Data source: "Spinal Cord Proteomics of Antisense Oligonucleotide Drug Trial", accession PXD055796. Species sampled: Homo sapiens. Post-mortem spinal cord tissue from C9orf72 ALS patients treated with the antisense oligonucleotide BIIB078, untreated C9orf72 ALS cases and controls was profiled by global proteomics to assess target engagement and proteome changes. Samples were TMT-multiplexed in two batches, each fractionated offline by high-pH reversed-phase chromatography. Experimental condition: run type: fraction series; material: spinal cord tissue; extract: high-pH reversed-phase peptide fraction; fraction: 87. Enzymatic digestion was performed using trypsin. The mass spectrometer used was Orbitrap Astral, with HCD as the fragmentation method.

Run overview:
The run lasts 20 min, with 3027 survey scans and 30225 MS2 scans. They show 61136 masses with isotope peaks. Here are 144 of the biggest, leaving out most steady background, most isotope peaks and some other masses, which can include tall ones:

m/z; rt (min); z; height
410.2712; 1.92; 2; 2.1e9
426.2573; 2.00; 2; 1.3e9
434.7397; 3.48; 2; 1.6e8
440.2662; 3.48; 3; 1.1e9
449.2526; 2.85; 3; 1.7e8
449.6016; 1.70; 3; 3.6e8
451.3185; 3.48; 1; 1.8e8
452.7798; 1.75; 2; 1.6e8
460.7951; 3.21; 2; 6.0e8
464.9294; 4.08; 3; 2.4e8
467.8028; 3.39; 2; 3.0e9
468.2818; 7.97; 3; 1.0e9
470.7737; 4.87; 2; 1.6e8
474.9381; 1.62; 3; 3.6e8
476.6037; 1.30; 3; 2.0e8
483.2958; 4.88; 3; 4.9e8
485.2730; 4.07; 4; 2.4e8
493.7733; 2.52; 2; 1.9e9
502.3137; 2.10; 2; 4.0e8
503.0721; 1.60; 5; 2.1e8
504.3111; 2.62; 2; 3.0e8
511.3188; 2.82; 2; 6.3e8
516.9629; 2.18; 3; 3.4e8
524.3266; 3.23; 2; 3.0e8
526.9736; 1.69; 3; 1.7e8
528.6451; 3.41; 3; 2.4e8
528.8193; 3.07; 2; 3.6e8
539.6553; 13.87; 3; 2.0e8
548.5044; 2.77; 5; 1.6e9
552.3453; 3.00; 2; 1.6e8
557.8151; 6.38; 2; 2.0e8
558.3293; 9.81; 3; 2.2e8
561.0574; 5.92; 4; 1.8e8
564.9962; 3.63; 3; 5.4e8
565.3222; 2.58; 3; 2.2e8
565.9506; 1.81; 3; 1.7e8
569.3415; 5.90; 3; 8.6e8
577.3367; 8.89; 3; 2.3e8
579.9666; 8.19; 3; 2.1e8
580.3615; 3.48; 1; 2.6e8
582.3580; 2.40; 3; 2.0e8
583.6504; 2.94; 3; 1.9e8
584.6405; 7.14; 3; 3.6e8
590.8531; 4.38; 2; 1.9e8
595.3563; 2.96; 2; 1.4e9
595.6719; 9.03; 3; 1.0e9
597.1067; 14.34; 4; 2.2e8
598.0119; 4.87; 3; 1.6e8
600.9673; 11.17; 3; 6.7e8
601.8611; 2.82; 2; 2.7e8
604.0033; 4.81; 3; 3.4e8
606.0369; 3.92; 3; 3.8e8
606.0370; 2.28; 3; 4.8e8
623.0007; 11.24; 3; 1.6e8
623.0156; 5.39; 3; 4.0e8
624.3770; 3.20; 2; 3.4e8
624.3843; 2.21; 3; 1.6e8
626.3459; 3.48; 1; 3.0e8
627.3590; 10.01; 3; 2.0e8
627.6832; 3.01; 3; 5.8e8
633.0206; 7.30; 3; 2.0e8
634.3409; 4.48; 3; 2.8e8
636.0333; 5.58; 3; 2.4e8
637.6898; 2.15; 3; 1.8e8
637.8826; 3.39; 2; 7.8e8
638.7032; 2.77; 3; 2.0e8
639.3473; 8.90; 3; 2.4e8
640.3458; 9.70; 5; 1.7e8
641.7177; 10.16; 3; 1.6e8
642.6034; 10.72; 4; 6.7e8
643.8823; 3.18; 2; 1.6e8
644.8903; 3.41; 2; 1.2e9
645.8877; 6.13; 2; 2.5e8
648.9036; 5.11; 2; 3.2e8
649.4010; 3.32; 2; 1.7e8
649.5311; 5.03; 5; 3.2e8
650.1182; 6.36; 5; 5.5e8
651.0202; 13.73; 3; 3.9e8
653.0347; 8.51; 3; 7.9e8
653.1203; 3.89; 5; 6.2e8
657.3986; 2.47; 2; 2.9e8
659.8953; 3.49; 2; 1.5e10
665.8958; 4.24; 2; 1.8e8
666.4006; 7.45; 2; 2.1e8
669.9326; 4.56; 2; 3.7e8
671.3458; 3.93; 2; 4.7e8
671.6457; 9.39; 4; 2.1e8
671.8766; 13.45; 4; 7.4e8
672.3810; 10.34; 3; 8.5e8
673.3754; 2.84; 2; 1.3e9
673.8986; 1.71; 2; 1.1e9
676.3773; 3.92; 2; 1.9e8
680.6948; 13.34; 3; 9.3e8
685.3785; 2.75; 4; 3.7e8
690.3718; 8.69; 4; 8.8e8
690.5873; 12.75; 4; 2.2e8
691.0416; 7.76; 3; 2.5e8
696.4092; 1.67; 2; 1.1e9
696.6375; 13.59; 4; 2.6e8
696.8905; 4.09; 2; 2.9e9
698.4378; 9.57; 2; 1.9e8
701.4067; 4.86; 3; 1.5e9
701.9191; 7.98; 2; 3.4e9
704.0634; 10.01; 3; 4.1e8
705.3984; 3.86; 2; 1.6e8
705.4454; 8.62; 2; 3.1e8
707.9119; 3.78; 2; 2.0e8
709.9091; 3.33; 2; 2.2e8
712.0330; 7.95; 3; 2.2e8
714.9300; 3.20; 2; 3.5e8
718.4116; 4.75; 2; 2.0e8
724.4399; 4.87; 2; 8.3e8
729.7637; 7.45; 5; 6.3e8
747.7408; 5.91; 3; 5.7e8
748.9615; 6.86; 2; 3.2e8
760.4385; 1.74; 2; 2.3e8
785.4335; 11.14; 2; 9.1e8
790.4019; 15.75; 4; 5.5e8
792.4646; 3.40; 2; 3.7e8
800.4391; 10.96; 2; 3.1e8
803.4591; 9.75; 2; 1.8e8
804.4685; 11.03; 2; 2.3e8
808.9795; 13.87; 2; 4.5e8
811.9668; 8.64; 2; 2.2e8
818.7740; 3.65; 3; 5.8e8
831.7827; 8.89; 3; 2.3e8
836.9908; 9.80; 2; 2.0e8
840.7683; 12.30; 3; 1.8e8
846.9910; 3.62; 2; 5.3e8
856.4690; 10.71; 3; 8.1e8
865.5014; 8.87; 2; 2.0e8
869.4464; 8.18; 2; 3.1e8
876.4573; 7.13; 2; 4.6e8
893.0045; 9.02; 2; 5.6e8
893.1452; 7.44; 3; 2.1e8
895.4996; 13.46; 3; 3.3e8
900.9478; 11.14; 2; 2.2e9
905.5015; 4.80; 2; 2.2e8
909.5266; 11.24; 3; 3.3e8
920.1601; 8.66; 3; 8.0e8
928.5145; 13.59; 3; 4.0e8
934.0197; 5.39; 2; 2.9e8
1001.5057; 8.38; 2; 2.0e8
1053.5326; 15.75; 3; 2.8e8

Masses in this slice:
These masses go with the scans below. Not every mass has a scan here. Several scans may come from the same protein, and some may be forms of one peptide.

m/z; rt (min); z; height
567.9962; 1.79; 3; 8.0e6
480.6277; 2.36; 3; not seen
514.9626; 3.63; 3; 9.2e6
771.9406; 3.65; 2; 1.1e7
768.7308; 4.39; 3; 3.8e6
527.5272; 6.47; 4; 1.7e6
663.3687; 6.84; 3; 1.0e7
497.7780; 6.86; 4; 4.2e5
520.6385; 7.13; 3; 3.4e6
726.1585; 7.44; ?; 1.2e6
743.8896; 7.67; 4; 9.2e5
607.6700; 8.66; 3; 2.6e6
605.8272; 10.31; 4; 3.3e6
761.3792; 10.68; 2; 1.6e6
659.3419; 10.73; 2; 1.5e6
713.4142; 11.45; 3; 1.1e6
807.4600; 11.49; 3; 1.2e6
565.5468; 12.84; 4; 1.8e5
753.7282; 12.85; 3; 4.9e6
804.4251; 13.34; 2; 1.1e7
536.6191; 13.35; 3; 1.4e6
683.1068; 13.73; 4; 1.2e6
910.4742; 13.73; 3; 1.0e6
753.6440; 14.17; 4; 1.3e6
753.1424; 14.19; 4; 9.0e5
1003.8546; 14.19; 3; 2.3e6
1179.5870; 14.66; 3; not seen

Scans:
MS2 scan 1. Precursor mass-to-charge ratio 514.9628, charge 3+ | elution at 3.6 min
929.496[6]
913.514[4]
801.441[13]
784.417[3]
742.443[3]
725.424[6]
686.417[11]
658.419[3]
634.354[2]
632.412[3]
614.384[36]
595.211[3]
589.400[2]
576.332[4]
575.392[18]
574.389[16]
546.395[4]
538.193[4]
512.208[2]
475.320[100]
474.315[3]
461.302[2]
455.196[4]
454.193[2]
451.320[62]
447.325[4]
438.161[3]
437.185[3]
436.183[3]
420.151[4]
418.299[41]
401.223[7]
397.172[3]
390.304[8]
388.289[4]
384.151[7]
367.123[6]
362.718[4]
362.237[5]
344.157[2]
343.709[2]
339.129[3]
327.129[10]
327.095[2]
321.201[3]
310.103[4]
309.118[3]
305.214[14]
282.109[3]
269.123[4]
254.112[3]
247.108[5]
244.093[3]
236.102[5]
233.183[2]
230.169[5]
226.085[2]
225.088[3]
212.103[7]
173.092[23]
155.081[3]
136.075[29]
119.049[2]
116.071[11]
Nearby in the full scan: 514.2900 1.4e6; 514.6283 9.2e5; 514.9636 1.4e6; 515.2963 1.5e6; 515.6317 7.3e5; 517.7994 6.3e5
Top candidate: (+304.21)-LGPNDQYK(+304.21)
Est. probability: 99%
Other contenders: none found
Source protein: Cytochrome c oxidase subunit NDUFA4 (NDUFA4, O00483)
Peaks accounted for:
| m/z | ion |
|---|---|
| 136.08 | immonium Y |
| 155.08 | int(GP) |
| 212.10 | int(PN) |
| 244.09 | int(DQ) |
| 269.12 | int(GPN) |
| 305.21 | intact tag |
| 327.13 | int(PND) |
| 384.15 | int(GPND) |
| 390.30 | a1 |
| 418.30 | b1 |
| 447.33 | a2 |
| 451.32 | y1 |
| 475.32 | b2 |
| 614.38 | y2 |
| 658.42 | a4 |
| 686.42 | b4 |
| 742.44 | y3 |
| 784.42 | b5-17 |
| 801.44 | b5 |
| 929.50 | b6 |

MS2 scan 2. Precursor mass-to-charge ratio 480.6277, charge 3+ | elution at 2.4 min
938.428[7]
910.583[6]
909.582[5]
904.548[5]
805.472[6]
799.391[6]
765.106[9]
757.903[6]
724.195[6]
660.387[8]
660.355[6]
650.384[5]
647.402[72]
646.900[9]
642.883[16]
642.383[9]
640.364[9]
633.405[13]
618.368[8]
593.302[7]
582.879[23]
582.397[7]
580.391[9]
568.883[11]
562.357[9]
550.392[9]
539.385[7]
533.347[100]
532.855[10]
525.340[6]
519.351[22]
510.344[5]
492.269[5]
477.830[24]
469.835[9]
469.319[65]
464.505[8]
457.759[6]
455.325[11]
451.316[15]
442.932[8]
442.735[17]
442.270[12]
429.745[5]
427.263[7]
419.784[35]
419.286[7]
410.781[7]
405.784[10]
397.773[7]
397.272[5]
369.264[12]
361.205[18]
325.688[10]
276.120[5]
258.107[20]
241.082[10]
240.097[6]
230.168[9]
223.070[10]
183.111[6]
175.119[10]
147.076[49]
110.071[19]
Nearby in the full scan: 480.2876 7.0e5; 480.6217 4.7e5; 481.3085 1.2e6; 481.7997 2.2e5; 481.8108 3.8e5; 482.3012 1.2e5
Top candidate: (+304.21)-K(+304.21)TVQVEQ
Est. probability: 98%
Other contenders: none found
Source protein: Septin-7 (SEPTIN7, Q16181)
Peaks accounted for:
| m/z | ion |
|---|---|
| 147.08 | y1 |
| 258.11 | y2-18 |
| 276.12 | y2 |
| 369.26 | b1^2 |
| 410.78 | b2-18^2 |
| 419.78 | b2^2 |
| 469.32 | b3^2 |
| 533.35 | b4^2 |
| 582.88 | b5^2 |
| 647.40 | b6^2 |

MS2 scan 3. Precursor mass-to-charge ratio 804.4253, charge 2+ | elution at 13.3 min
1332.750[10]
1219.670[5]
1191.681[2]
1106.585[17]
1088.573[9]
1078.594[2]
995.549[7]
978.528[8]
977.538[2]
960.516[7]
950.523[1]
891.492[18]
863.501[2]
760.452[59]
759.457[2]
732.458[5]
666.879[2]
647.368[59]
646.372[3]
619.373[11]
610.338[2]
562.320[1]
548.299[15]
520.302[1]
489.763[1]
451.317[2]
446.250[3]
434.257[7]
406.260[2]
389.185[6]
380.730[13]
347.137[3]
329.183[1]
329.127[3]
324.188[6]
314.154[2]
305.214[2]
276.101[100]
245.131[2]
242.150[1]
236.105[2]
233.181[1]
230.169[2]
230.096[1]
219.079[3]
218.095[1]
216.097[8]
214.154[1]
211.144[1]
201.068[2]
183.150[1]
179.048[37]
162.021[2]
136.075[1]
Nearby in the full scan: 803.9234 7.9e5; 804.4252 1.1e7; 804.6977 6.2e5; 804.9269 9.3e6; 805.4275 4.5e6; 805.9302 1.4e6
Top candidate: (+304.21)-ENVIMSQILPC(+57.02)
Est. probability: 99%
Other contenders: none found
Source protein: Serine/threonine-protein phosphatase 2A 65 kDa regulatory subunit A alpha isoform (PPP2R1A, P30153)
Peaks accounted for:
| m/z | ion |
|---|---|
| 179.05 | y1 |
| 183.15 | int(LP-28) |
| 201.07 | int(MS-18) |
| 211.14 | int(LP) |
| 214.15 | int(QI-28) |
| 216.10 | int(SQ) |
| 219.08 | int(MS) |
| 242.15 | int(QI) |
| 245.13 | int(IM) |
| 276.10 | y2 |
| 305.21 | intact tag |
| 329.13 | int(MSQ-18) |
| 329.18 | int(SQI) |
| 347.14 | int(MSQ) |
| 389.19 | y3 |
| 406.26 | a1 |
| 434.26 | b1 |
| 520.30 | a2 |
| 548.30 | b2 |
| 619.37 | a3 |
| 647.37 | b3 |
| 732.46 | a4 |
| 760.45 | b4 |
| 863.50 | a5 |
| 891.49 | b5 |
| 950.52 | a6 |
| 960.52 | b6-18 |
| 978.53 | b6 |
| 1078.59 | a7 |
| 1088.57 | b7-18 |
| 1106.59 | b7 |
| 1219.67 | b8 |
| 1332.75 | b9 |

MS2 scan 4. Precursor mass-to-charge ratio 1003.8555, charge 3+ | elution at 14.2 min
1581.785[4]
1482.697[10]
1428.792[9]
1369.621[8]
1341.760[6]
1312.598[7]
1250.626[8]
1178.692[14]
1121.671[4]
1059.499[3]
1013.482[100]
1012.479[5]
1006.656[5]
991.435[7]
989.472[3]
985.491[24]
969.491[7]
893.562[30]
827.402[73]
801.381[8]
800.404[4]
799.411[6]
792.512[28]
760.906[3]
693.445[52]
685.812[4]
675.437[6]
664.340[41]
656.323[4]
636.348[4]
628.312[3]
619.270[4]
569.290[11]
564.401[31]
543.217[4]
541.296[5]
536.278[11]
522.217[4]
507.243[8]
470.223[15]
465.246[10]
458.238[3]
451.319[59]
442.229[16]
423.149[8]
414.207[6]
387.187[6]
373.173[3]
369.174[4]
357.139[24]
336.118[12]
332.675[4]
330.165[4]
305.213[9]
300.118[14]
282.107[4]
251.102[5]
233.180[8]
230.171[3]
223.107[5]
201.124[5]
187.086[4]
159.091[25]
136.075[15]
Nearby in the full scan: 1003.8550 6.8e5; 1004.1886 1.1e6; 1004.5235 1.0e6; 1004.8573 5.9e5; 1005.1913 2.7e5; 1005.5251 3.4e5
Top candidate: (+304.21)-C(+57.02)AQYWPSDGLVSYGDITVELK(+304.21)
Est. probability: 99%
Other contenders: none found
Source protein: Receptor-type tyrosine-protein phosphatase alpha (PTPRA, P18433)
Peaks accounted for:
| m/z | ion |
|---|---|
| 136.08 | immonium Y |
| 159.09 | immonium W |
| 201.12 | int(TV) |
| 223.11 | int(SY-28) |
| 251.10 | int(SY) |
| 282.11 | int(PSD-18) |
| 300.12 | int(PSD) |
| 305.21 | intact tag |
| 330.17 | int(DIT) |
| 336.12 | int(YGD) |
| 357.14 | int(PSDG) |
| 373.17 | int(SDGL) |
| 387.19 | int(GDIT) |
| 423.15 | int(SYGD) |
| 451.32 | y1 |
| 465.25 | b1 |
| 470.22 | int(PSDGL) |
| 536.28 | b2 |
| 564.40 | y2 |
| 569.29 | int(PSDGLV) |
| 636.35 | a3 |
| 664.34 | b3 |
| 675.44 | y3-18 |
| 693.45 | y3 |
| 792.51 | y4 |
| 799.41 | a4 |
| 827.40 | b4 |
| 893.56 | y5 |
| 985.49 | a5 |
| 1006.66 | y6 |
| 1013.48 | b5 |
| 1121.67 | y7 |
| 1178.69 | y8 |
| 1312.60 | b8 |
| 1341.76 | y9 |
| 1369.62 | b9 |
| 1428.79 | y10 |
| 1482.70 | b10 |
| 1581.79 | b11 |

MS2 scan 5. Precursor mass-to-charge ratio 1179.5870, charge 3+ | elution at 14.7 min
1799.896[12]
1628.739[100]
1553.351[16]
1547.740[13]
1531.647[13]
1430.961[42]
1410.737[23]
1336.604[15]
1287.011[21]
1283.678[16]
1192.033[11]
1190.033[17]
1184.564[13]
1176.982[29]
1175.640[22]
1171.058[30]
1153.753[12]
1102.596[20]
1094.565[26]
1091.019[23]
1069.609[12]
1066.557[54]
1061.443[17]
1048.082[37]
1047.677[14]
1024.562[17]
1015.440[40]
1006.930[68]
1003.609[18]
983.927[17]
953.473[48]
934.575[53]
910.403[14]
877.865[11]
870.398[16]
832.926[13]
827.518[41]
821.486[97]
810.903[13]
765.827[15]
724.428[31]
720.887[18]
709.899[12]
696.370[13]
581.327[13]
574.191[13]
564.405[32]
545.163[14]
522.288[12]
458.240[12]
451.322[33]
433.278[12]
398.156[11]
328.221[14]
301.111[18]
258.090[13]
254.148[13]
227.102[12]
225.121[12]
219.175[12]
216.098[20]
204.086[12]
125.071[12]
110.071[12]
Top candidate: (+304.21)-EFC(+57.02)ENLSADC(+57.02)REN(+0.98)VIMSQILPC(+57.02)IK(+304.21) via the M+1 peak
Est. probability: 75%
Other contenders: (+304.21)-EFC(+57.02)EN(+0.98)LSADC(+57.02)RENVIMSQILPC(+57.02)IK(+304.21) via the M+1 peak, probability 10%
Source protein: Serine/threonine-protein phosphatase 2A 65 kDa regulatory subunit A alpha isoform (PPP2R1A, P30153)
Peaks accounted for, assuming the first:
| m/z | ion |
|---|---|
| 451.32 | y1 |
| 564.41 | y2 |
| 581.33 | b2 |
| 724.43 | y3 |
| 821.49 | y4 |
| 870.40 | b4 |
| 934.58 | y5 |
| 1006.93 | b14-17^2 |
| 1015.44 | b14^2 |
| 1184.56 | b7 |

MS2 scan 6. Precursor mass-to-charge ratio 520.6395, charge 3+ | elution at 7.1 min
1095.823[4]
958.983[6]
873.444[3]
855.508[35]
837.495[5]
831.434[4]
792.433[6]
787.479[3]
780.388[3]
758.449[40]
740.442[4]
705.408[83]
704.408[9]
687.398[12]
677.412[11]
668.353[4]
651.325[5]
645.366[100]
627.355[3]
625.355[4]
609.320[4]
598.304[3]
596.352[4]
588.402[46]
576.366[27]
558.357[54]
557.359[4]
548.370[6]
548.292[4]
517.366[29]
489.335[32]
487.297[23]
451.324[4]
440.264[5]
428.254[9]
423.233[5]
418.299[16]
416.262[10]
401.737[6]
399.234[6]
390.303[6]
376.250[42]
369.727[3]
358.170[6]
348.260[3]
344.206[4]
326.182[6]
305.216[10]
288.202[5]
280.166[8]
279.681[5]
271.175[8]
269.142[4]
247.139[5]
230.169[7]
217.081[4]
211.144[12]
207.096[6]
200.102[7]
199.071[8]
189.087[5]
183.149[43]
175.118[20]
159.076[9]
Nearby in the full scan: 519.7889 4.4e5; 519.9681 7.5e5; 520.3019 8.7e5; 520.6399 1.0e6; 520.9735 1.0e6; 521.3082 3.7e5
Top candidate: (+304.21)-ALSEPLSAAQLR
Est. probability: 99%
Other contenders: none found
Source protein: Cholinephosphotransferase 1 (CHPT1, Q8WUD6)
Peaks accounted for:
| m/z | ion |
|---|---|
| 159.08 | int(SA) |
| 175.12 | y1 |
| 183.15 | int(PL-28) |
| 189.09 | int(SE-28) |
| 199.07 | int(SE-18) |
| 200.10 | int(AQ) |
| 211.14 | int(PL) |
| 217.08 | int(SE) |
| 271.18 | y2-17 |
| 288.20 | y2 |
| 305.22 | intact tag |
| 348.26 | a1 |
| 358.17 | int(SAAQ) |
| 376.25 | b1 |
| 399.23 | y3-17 |
| 416.26 | y3 |
| 428.25 | y8^2 |
| 487.30 | y4 |
| 489.34 | b2 |
| 548.37 | a3 |
| 558.36 | b3-18 |
| 576.37 | b3 |
| 627.36 | y6-18 |
| 645.37 | y6 |
| 677.41 | a4 |
| 687.40 | b4-18 |
| 705.41 | b4 |
| 740.44 | y7-18 |
| 758.45 | y7 |
| 837.50 | y8-18 |
| 855.51 | y8 |

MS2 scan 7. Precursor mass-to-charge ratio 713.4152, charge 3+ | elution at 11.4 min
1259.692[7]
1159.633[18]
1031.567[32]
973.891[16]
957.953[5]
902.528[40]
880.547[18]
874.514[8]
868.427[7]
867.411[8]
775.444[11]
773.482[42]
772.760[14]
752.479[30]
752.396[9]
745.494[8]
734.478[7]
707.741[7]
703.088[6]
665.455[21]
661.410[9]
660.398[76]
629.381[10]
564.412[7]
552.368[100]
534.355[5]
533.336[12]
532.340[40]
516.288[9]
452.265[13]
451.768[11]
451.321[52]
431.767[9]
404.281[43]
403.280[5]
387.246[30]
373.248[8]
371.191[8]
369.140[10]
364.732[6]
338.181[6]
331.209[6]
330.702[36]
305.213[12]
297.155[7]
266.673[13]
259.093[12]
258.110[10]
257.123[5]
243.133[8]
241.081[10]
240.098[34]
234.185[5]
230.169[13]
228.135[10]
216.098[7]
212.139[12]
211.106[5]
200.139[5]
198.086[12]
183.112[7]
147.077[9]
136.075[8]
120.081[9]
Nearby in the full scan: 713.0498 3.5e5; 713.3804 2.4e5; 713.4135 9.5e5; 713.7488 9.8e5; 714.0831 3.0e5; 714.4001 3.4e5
Top candidate: (+304.21)-VQQLEEQVQSLTK(+304.21)
Est. probability: 99%
Other contenders: none found
Source protein: EMILIN-1 (EMILIN1, Q9Y6C2)
Peaks accounted for:
| m/z | ion |
|---|---|
| 198.09 | int(QS-18) |
| 200.14 | int(QV-28) |
| 216.10 | int(QS) |
| 228.14 | int(QV) |
| 240.10 | int(EQ-18) |
| 241.08 | int(EE-18) |
| 243.13 | int(LE) |
| 257.12 | int(QQ) |
| 258.11 | int(EQ) |
| 259.09 | int(EE) |
| 305.21 | intact tag |
| 371.19 | int(QLE) |
| 404.28 | b1 |
| 431.77 | y5-18^2 |
| 451.32 | y1 |
| 532.34 | b2 |
| 534.36 | y2-18 |
| 552.37 | y2 |
| 660.40 | b3 |
| 665.46 | y3 |
| 707.74 | prec-17^3 |
| 734.48 | y4-18 |
| 752.48 | y4 |
| 773.48 | b4 |
| 880.55 | y5 |
| 902.53 | b5 |
| 1031.57 | b6 |
| 1159.63 | b7 |

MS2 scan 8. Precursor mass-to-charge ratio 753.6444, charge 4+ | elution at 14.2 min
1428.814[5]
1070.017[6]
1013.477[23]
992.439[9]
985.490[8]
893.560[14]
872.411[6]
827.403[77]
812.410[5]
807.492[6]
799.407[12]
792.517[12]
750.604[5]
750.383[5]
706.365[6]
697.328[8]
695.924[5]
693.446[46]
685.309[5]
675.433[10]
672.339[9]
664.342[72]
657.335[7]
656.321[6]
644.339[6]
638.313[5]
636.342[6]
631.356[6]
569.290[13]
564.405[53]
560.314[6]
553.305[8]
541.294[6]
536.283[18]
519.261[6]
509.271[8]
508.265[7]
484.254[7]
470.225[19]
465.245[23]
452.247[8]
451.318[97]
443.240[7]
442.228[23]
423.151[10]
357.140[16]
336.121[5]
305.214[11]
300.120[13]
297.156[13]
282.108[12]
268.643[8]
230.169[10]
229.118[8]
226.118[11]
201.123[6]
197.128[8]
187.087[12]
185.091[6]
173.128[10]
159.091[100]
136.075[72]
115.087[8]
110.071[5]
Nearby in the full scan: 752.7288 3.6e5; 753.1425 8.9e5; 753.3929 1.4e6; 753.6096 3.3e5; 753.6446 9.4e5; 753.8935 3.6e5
Top candidate: (+304.21)-C(+57.02)AQYWPSDGLVSYGDITVELK(+304.21) via the M+2 peak
Est. probability: 99%
Other contenders: none found
Source protein: Receptor-type tyrosine-protein phosphatase alpha (PTPRA, P18433)
Peaks accounted for:
| m/z | ion |
|---|---|
| 136.08 | immonium Y |
| 159.09 | immonium W |
| 173.13 | int(TV-28) |
| 185.09 | int(PS) |
| 201.12 | int(TV) |
| 229.12 | int(DI) |
| 282.11 | int(PSD-18) |
| 300.12 | int(PSD) |
| 305.21 | intact tag |
| 336.12 | int(YGD) |
| 357.14 | int(PSDG) |
| 423.15 | int(SYGD) |
| 451.32 | y1 |
| 465.25 | b1 |
| 470.23 | int(PSDGL) |
| 536.28 | b2 |
| 564.41 | y2 |
| 569.29 | int(PSDGLV) |
| 636.34 | a3 |
| 664.34 | b3 |
| 675.43 | y3-18 |
| 693.45 | y3 |
| 792.52 | y4 |
| 799.41 | a4 |
| 827.40 | b4 |
| 893.56 | y5 |
| 985.49 | a5 |
| 1013.48 | b5 |

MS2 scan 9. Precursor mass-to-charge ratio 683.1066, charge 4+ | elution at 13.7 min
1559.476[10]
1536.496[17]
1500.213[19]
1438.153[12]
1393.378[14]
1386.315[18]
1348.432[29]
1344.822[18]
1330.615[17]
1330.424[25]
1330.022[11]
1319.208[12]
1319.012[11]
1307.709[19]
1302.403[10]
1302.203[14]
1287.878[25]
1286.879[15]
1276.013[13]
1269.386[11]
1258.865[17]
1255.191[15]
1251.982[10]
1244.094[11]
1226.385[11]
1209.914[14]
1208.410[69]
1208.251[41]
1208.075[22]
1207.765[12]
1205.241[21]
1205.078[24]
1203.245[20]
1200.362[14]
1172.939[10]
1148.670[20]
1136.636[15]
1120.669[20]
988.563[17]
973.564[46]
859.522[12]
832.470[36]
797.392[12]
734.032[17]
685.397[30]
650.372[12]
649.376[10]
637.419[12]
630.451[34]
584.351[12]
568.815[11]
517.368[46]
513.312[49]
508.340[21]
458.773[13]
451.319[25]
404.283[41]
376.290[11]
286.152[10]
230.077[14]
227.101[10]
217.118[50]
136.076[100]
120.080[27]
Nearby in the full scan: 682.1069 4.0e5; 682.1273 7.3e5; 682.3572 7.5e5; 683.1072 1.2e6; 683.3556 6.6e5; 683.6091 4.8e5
Top candidate: (+304.21)-VLLNDGGYYDPETGVFTAPLAGR
Est. probability: 99%
Other contenders: none found
Source protein: EMILIN-1 (EMILIN1, Q9Y6C2)
Peaks accounted for:
| m/z | ion |
|---|---|
| 120.08 | immonium F |
| 136.08 | immonium Y |
| 230.08 | int(DGG) |
| 286.15 | y3-17 |
| 376.29 | a1 |
| 404.28 | b1 |
| 513.31 | y5 |
| 517.37 | b2 |
| 584.35 | y6 |
| 630.45 | b3 |
| 685.40 | y7 |
| 797.39 | y15^2 |
| 832.47 | y8 |
| 859.52 | b5 |
| 973.56 | b7 |
| 988.56 | y10 |
| 1136.64 | b8 |

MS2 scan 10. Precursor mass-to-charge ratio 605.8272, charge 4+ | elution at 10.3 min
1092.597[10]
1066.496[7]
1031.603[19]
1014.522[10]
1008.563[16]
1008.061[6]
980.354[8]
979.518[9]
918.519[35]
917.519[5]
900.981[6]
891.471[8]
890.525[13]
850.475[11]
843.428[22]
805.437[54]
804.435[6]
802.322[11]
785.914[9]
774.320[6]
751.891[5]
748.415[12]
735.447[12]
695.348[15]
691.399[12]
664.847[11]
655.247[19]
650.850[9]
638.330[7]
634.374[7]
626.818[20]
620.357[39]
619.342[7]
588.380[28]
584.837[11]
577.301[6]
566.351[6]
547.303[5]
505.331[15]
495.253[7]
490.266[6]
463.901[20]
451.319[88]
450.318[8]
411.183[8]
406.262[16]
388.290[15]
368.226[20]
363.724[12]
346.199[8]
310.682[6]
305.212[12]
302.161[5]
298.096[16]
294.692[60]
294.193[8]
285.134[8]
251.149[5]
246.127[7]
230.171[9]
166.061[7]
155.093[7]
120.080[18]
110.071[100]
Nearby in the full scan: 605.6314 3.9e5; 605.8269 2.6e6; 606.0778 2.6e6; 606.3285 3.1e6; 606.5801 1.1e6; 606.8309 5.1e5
Top candidate: (+304.21)-TVDAGGLIHC(+57.02)IEDFHK(+304.21)
Est. probability: 99%
Other contenders: none found
Source protein: Lipoma-preferred partner (LPP, Q93052)
Peaks accounted for:
| m/z | ion |
|---|---|
| 110.07 | immonium H |
| 120.08 | immonium F |
| 251.15 | int(IH) |
| 285.13 | int(FH) |
| 294.69 | y2^2 |
| 298.10 | int(HC(+57.02)) |
| 305.21 | intact tag |
| 368.23 | y3^2 |
| 406.26 | b1 |
| 411.18 | int(IHC(+57.02)) |
| 451.32 | y1 |
| 463.90 | y8^3 |
| 490.27 | y5^2 |
| 505.33 | b2 |
| 577.30 | y12^3 |
| 584.84 | b9^2 |
| 588.38 | y2 |
| 620.36 | b3 |
| 626.82 | y7^2 |
| 664.85 | b10^2 |
| 691.40 | b4 |
| 695.35 | y8^2 |
| 735.45 | y3 |
| 748.42 | b5 |
| 751.89 | y9^2 |
| 785.91 | b12^2 |
| 805.44 | b6 |
| 843.43 | b13^2 |
| 850.48 | y4 |
| 890.53 | a7 |
| 900.98 | y13^2 |
| 918.52 | b7 |
| 979.52 | y5 |
| 1031.60 | b8 |
| 1092.60 | y6 |

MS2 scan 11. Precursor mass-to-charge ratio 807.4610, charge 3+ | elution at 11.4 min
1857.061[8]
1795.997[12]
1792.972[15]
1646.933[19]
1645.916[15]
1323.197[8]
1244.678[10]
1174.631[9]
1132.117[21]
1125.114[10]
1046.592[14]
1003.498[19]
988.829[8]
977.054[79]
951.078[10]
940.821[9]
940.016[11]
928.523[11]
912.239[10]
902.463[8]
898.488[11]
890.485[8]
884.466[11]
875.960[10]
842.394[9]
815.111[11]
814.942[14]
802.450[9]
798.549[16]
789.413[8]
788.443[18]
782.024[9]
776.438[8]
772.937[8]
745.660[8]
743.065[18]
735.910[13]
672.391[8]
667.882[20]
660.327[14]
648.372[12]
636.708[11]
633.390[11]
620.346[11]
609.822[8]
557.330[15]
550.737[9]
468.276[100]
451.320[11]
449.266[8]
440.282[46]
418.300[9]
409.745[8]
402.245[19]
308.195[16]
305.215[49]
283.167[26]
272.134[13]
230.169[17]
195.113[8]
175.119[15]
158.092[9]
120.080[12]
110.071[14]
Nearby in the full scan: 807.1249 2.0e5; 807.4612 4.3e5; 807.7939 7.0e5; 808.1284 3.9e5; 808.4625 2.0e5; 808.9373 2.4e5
Top candidate: (+304.21)-YPPLPVDK(+304.21)LEEEINR
Est. probability: 99%
Other contenders: none found
Source protein: Receptor-type tyrosine-protein phosphatase alpha (PTPRA, P18433)
Peaks accounted for:
| m/z | ion |
|---|---|
| 158.09 | y1-17 |
| 175.12 | y1 |
| 272.13 | y2-17 |
| 305.22 | intact tag |
| 308.20 | int(PPL) |
| 402.25 | y3 |
| 440.28 | a1 |
| 468.28 | b1 |
| 660.33 | y5 |
| 667.88 | y8^2 |
| 814.94 | y11-17^2 |
| 902.46 | y7 |
| 928.52 | y13^2 |
| 977.05 | y14^2 |
| 1645.92 | y11 |
| 1646.93 | y11 iso1 |

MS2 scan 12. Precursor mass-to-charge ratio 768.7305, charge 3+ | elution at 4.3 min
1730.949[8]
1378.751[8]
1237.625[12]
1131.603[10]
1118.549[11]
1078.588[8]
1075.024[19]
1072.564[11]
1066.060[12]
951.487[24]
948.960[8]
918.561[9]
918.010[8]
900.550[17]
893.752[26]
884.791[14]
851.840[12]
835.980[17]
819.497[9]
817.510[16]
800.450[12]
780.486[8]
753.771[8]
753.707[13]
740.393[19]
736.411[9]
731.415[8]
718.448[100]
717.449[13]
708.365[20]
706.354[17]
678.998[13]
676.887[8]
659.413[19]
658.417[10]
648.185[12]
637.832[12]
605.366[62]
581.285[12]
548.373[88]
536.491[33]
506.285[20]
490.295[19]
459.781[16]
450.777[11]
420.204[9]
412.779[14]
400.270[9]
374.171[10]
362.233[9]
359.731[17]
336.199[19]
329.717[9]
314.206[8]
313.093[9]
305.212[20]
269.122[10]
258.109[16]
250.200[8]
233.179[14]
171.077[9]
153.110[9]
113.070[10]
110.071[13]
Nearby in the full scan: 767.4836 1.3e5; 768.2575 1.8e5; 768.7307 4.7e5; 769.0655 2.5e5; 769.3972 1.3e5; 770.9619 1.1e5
Top candidate: (+304.21)-GGSVLVTC(+57.02)STSC(+57.02)DQPK(+304.21)
Est. probability: 99%
Other contenders: none found
Source protein: Intercellular adhesion molecule 1 (ICAM1, P05362)
Peaks accounted for:
| m/z | ion |
|---|---|
| 305.21 | intact tag |
| 314.21 | int(LVT) |
| 362.23 | b1 |
| 506.29 | b3 |
| 548.37 | y2 |
| 605.37 | b4 |
| 658.42 | y3-18 |
| 659.41 | y3-17 |
| 718.45 | b5 |
| 817.51 | b6 |
| 900.55 | b7-18 |
| 918.56 | b7 |
| 951.49 | y5 |
| 1078.59 | b8 |

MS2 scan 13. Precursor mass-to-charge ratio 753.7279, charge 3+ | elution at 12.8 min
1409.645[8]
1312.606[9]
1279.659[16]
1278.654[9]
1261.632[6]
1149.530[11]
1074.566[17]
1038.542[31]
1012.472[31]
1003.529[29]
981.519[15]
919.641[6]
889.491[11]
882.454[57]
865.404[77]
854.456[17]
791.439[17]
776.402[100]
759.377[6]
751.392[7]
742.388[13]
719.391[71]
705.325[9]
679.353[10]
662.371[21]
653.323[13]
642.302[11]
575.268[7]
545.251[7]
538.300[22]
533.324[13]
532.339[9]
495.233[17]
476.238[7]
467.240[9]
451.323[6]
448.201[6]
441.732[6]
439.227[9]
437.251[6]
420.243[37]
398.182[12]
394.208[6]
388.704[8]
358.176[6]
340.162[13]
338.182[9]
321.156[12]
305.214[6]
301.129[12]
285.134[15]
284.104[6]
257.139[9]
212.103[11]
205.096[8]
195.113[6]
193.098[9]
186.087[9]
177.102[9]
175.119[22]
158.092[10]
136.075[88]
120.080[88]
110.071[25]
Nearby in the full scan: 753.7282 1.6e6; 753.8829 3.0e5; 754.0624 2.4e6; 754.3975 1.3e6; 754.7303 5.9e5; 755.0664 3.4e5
Top candidate: (+304.21)-N(+0.98)LEGYVGFANLPNQVYR
Est. probability: 99%
Other contenders: none found
Source protein: Septin-7 (SEPTIN7, Q16181)
Peaks accounted for:
| m/z | ion |
|---|---|
| 120.08 | immonium F |
| 136.08 | immonium Y |
| 158.09 | y1-17 |
| 175.12 | y1 |
| 177.10 | int(GF-28) |
| 186.09 | int(AN) |
| 205.10 | int(GF) |
| 212.10 | int(PN) |
| 305.21 | intact tag |
| 321.16 | y2-17 |
| 338.18 | y2 |
| 340.16 | int(PNQ) |
| 388.70 | y6^2 |
| 420.24 | b1 |
| 437.25 | y3 |
| 439.23 | int(NLPN) |
| 533.32 | b2 |
| 662.37 | b3 |
| 679.35 | y5 |
| 719.39 | b4 |
| 759.38 | y6-17 |
| 776.40 | y6 |
| 854.46 | a5 |
| 882.45 | b5 |
| 889.49 | y7 |
| 981.52 | b6 |
| 1003.53 | y8 |
| 1038.54 | b7 |
| 1074.57 | y9 |
| 1261.63 | y11-17 |
| 1278.65 | y11 |

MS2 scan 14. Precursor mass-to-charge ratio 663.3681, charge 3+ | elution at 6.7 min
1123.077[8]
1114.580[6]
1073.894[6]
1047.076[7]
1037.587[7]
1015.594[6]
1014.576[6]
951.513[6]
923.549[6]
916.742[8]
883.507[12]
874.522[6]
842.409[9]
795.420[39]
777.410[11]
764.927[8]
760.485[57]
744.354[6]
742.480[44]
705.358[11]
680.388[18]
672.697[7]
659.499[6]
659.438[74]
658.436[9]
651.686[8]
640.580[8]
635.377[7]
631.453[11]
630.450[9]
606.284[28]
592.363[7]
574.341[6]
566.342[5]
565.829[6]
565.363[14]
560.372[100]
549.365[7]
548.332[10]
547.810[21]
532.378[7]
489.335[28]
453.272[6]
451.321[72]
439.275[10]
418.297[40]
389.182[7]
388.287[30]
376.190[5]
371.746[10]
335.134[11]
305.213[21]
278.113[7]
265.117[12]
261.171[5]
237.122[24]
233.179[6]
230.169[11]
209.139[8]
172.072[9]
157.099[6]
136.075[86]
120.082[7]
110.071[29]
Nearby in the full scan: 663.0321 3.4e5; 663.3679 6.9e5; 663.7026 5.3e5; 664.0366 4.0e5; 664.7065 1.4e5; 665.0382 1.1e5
Top candidate: (+304.21)-LAAVTYNGVDN(+0.98)NK(+304.21)
Est. probability: 90%
Other contenders: (+304.21)-LAAVTYNGVDNN(+0.98)K(+304.21), probability 5%
Source protein: Septin-7 (SEPTIN7, Q16181)
Peaks accounted for, assuming the first:
| m/z | ion |
|---|---|
| 136.08 | immonium Y |
| 157.10 | int(GV) |
| 172.07 | int(NG) |
| 237.12 | int(TY-28) |
| 265.12 | int(TY) |
| 278.11 | int(YN) |
| 305.21 | intact tag |
| 335.13 | int(YNG) |
| 418.30 | b1 |
| 451.32 | y1 |
| 489.34 | b2 |
| 532.38 | a3 |
| 548.33 | y2-17 |
| 560.37 | b3 |
| 565.36 | y2 |
| 659.44 | b4 |
| 680.39 | y3 |
| 742.48 | b5-18 |
| 760.49 | b5 |
| 777.41 | y4-18 |
| 795.42 | y4 |
| 923.55 | b6 |
| 951.51 | y6 |
| 1037.59 | b7 |

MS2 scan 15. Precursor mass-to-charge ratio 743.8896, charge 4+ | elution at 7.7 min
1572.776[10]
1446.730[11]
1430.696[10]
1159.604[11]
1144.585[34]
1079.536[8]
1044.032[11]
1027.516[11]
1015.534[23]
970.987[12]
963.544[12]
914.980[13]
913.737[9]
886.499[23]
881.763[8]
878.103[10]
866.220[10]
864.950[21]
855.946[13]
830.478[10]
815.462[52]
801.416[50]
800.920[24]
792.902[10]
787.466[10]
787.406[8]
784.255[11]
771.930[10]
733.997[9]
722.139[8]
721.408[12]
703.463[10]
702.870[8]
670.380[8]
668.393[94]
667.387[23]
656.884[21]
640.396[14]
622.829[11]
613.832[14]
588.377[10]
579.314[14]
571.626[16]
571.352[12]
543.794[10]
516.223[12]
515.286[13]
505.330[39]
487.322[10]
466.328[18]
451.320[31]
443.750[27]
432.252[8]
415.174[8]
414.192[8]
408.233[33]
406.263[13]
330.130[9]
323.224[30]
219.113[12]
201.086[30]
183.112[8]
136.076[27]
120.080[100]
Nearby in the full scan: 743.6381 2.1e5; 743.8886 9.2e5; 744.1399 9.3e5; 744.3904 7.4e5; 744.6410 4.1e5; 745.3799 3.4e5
Top candidate: no confident match

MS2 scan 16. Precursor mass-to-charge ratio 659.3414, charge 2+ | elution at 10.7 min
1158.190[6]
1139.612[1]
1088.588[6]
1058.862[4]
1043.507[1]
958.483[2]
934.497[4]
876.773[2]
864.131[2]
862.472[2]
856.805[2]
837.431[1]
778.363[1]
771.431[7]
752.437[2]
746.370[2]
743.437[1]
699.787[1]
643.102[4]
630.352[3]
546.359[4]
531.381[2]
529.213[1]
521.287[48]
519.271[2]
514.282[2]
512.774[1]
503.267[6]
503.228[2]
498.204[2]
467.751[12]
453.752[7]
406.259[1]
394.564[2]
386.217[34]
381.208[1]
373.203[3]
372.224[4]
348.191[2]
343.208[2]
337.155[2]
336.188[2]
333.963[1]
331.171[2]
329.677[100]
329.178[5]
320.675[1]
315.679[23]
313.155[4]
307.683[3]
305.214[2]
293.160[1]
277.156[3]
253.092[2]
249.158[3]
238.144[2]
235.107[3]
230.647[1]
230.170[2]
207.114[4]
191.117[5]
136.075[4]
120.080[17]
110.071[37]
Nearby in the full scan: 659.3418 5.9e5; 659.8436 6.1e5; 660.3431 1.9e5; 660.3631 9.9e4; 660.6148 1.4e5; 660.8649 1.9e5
Top candidate: (+304.21)-TDHLYAFF
Est. probability: 90%
Other contenders: none found
Source protein: Oxidation resistance protein 1 (OXR1, Q8N573)
Peaks accounted for:
| m/z | ion |
|---|---|
| 110.07 | immonium H |
| 120.08 | immonium F |
| 136.08 | immonium Y |
| 207.11 | int(YA-28) |
| 235.11 | int(YA) |
| 249.16 | int(LY-28) |
| 253.09 | int(DH) |
| 277.16 | int(LY) |
| 305.21 | intact tag |
| 313.16 | y2 |
| 348.19 | int(LYA) |
| 386.22 | b4^2 |
| 406.26 | b1 |
| 467.75 | b5^2 |
| 503.27 | b6^2 |
| 521.29 | b2 |
| 630.35 | a3 |
| 743.44 | a4 |
| 771.43 | b4 |
| 934.50 | b5 |

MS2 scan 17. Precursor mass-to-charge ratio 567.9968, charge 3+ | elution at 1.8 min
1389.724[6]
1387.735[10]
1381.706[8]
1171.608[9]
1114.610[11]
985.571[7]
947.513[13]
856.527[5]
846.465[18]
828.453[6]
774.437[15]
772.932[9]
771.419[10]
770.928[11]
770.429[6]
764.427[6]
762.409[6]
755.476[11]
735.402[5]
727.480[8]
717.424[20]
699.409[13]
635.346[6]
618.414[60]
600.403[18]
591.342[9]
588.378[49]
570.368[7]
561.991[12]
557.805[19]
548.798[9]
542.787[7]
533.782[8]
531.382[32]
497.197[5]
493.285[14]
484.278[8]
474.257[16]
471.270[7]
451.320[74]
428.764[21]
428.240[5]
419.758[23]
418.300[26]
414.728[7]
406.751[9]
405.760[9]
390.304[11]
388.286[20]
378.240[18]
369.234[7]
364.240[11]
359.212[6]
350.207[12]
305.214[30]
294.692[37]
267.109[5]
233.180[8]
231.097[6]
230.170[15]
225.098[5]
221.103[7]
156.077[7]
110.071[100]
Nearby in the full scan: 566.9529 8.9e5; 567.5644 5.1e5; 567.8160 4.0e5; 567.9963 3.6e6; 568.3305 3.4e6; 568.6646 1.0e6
Top candidate: (+304.21)-ILSHTEEHK(+304.21)
Est. probability: 99%
Other contenders: none found
Source protein: Very-long-chain (3R)-3-hydroxyacyl-CoA dehydratase 2 (HACD2, Q6Y1H2)
Peaks accounted for:
| m/z | ion |
|---|---|
| 110.07 | immonium H |
| 225.10 | int(SH) |
| 231.10 | int(TE) |
| 267.11 | int(EH) |
| 294.69 | y2^2 |
| 305.21 | intact tag |
| 350.21 | y3-18^2 |
| 359.21 | y3^2 |
| 369.23 | b4-18^2 |
| 378.24 | b4^2 |
| 390.30 | a1 |
| 414.73 | y4-18^2 |
| 418.30 | b1 |
| 419.76 | b5-18^2 |
| 428.76 | b5^2 |
| 451.32 | y1 |
| 474.26 | y5^2 |
| 484.28 | b6-18^2 |
| 493.29 | b6^2 |
| 497.20 | int(HTEE) |
| 531.38 | b2 |
| 533.78 | y6-18^2 |
| 542.79 | y6^2 |
| 548.80 | b7-18^2 |
| 557.81 | b7^2 |
| 561.99 | prec-18^3 |
| 570.37 | y2-18 |
| 588.38 | y2 |
| 600.40 | b3-18 |
| 618.41 | b3 |
| 699.41 | y3-18 |
| 717.42 | y3 |
| 727.48 | a4 |
| 755.48 | b4 |
| 828.45 | y4-18 |
| 846.47 | y4 |
| 856.53 | b5 |
| 947.51 | y5 |
| 985.57 | b6 |
| 1114.61 | b7 |
| 1171.61 | y7 |

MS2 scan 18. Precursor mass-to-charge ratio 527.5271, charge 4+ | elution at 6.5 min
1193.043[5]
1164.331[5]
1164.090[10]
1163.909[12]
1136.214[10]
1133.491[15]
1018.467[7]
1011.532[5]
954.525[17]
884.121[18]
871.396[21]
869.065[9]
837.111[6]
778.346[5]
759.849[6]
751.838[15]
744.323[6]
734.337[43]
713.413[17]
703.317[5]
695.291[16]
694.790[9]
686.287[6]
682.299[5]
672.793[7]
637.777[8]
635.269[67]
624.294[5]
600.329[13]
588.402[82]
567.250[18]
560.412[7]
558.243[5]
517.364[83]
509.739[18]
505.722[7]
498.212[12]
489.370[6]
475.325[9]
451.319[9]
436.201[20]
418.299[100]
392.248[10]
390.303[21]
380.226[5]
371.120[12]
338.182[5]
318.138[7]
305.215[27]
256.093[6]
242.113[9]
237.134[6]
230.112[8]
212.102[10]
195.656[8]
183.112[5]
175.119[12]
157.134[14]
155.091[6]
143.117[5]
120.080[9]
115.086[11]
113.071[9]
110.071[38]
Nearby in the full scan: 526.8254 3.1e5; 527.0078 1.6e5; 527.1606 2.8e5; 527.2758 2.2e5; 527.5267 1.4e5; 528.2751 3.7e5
Top candidate: (+304.21)-IVALDRDFHVHC(+57.02)YR via the M+2 peak
Est. probability: 90%
Other contenders: none found
Source protein: Lipoma-preferred partner (LPP, Q93052)
Peaks accounted for:
| m/z | ion |
|---|---|
| 110.07 | immonium H |
| 120.08 | immonium F |
| 175.12 | y1 |
| 237.13 | int(HV) |
| 305.22 | intact tag |
| 318.14 | y4^2 |
| 338.18 | y2 |
| 390.30 | a1 |
| 418.30 | b1 |
| 436.20 | y6^2 |
| 489.37 | a2 |
| 498.21 | y3 |
| 509.74 | y7^2 |
| 517.36 | b2 |
| 558.24 | y8-18^2 |
| 560.41 | a3 |
| 567.25 | y8^2 |
| 588.40 | b3 |
| 635.27 | y4 |
| 734.34 | y5 |
| 871.40 | y6 |
| 1018.47 | y7 |
| 1133.49 | y8 |

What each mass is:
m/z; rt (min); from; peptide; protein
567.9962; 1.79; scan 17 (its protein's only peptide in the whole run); (+304.21)-ILSHTEEHK(+304.21); HACD2 (rests on one peptide)
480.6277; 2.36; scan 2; (+304.21)-K(+304.21)TVQVEQ; SEPTIN7
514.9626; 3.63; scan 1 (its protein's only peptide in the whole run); (+304.21)-LGPNDQYK(+304.21); NDUFA4 (rests on one peptide)
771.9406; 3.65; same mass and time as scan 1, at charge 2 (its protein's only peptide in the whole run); (+304.21)-LGPNDQYK(+304.21); NDUFA4 (rests on one peptide)
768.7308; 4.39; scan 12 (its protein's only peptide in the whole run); (+304.21)-GGSVLVTC(+57.02)STSC(+57.02)DQPK(+304.21); ICAM1 (rests on one peptide)
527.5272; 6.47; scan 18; (+304.21)-IVALDRDFHVHC(+57.02)YR via the M+2 peak; LPP
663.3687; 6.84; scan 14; (+304.21)-LAAVTYNGVDN(+0.98)NK(+304.21) (site uncertain); SEPTIN7
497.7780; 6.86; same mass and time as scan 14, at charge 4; (+304.21)-LAAVTYNGVDN(+0.98)NK(+304.21) (site uncertain); SEPTIN7
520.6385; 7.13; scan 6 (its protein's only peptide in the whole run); (+304.21)-ALSEPLSAAQLR; CHPT1 (rests on one peptide)
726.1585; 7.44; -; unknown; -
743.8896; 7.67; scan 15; unknown; -
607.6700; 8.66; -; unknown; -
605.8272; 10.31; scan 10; (+304.21)-TVDAGGLIHC(+57.02)IEDFHK(+304.21); LPP
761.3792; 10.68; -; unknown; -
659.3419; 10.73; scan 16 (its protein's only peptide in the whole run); (+304.21)-TDHLYAFF; OXR1 (rests on one peptide)
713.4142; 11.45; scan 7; (+304.21)-VQQLEEQVQSLTK(+304.21); EMILIN1
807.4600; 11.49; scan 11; (+304.21)-YPPLPVDK(+304.21)LEEEINR; PTPRA
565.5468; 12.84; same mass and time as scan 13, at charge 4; (+304.21)-N(+0.98)LEGYVGFANLPNQVYR; SEPTIN7
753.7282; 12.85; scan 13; (+304.21)-N(+0.98)LEGYVGFANLPNQVYR; SEPTIN7
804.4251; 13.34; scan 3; (+304.21)-ENVIMSQILPC(+57.02); PPP2R1A
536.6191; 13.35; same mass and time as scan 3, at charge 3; (+304.21)-ENVIMSQILPC(+57.02); PPP2R1A
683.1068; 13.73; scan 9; (+304.21)-VLLNDGGYYDPETGVFTAPLAGR; EMILIN1
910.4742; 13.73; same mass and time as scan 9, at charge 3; (+304.21)-VLLNDGGYYDPETGVFTAPLAGR; EMILIN1
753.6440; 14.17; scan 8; (+304.21)-C(+57.02)AQYWPSDGLVSYGDITVELK(+304.21) via the M+2 peak; PTPRA
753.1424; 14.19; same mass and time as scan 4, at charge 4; (+304.21)-C(+57.02)AQYWPSDGLVSYGDITVELK(+304.21); PTPRA
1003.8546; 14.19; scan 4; (+304.21)-C(+57.02)AQYWPSDGLVSYGDITVELK(+304.21); PTPRA
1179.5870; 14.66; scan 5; (+304.21)-EFC(+57.02)ENLSADC(+57.02)REN(+0.98)VIMSQILPC(+57.02)IK(+304.21) via the M+1 peak (uncertain); PPP2R1A

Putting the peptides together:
- Scans 2, 13 and 14: 3 peptides of Septin-7 (SEPTIN7, Q16181). These scans cover residues 26-42, 89-95 and 314-326 of its 437 residues.
- Scans 3 and 5: 2 peptides of Serine/threonine-protein phosphatase 2A 65 kDa regulatory subunit A alpha isoform (PPP2R1A, P30153). These scans cover residues 308-331 of its 589 residues.
- Scans 4, 8 and 11: 2 peptides of Receptor-type tyrosine-protein phosphatase alpha (PTPRA, P18433). These scans cover residues 218-232 and 643-663 of its 802 residues.
- Scans 7 and 9: 2 peptides of EMILIN-1 (EMILIN1, Q9Y6C2). These scans cover residues 178-190 and 892-914 of its 1016 residues.
- Scans 10 and 18: 2 peptides of Lipoma-preferred partner (LPP, Q93052). These scans cover residues 515-530 and 555-568 of its 612 residues.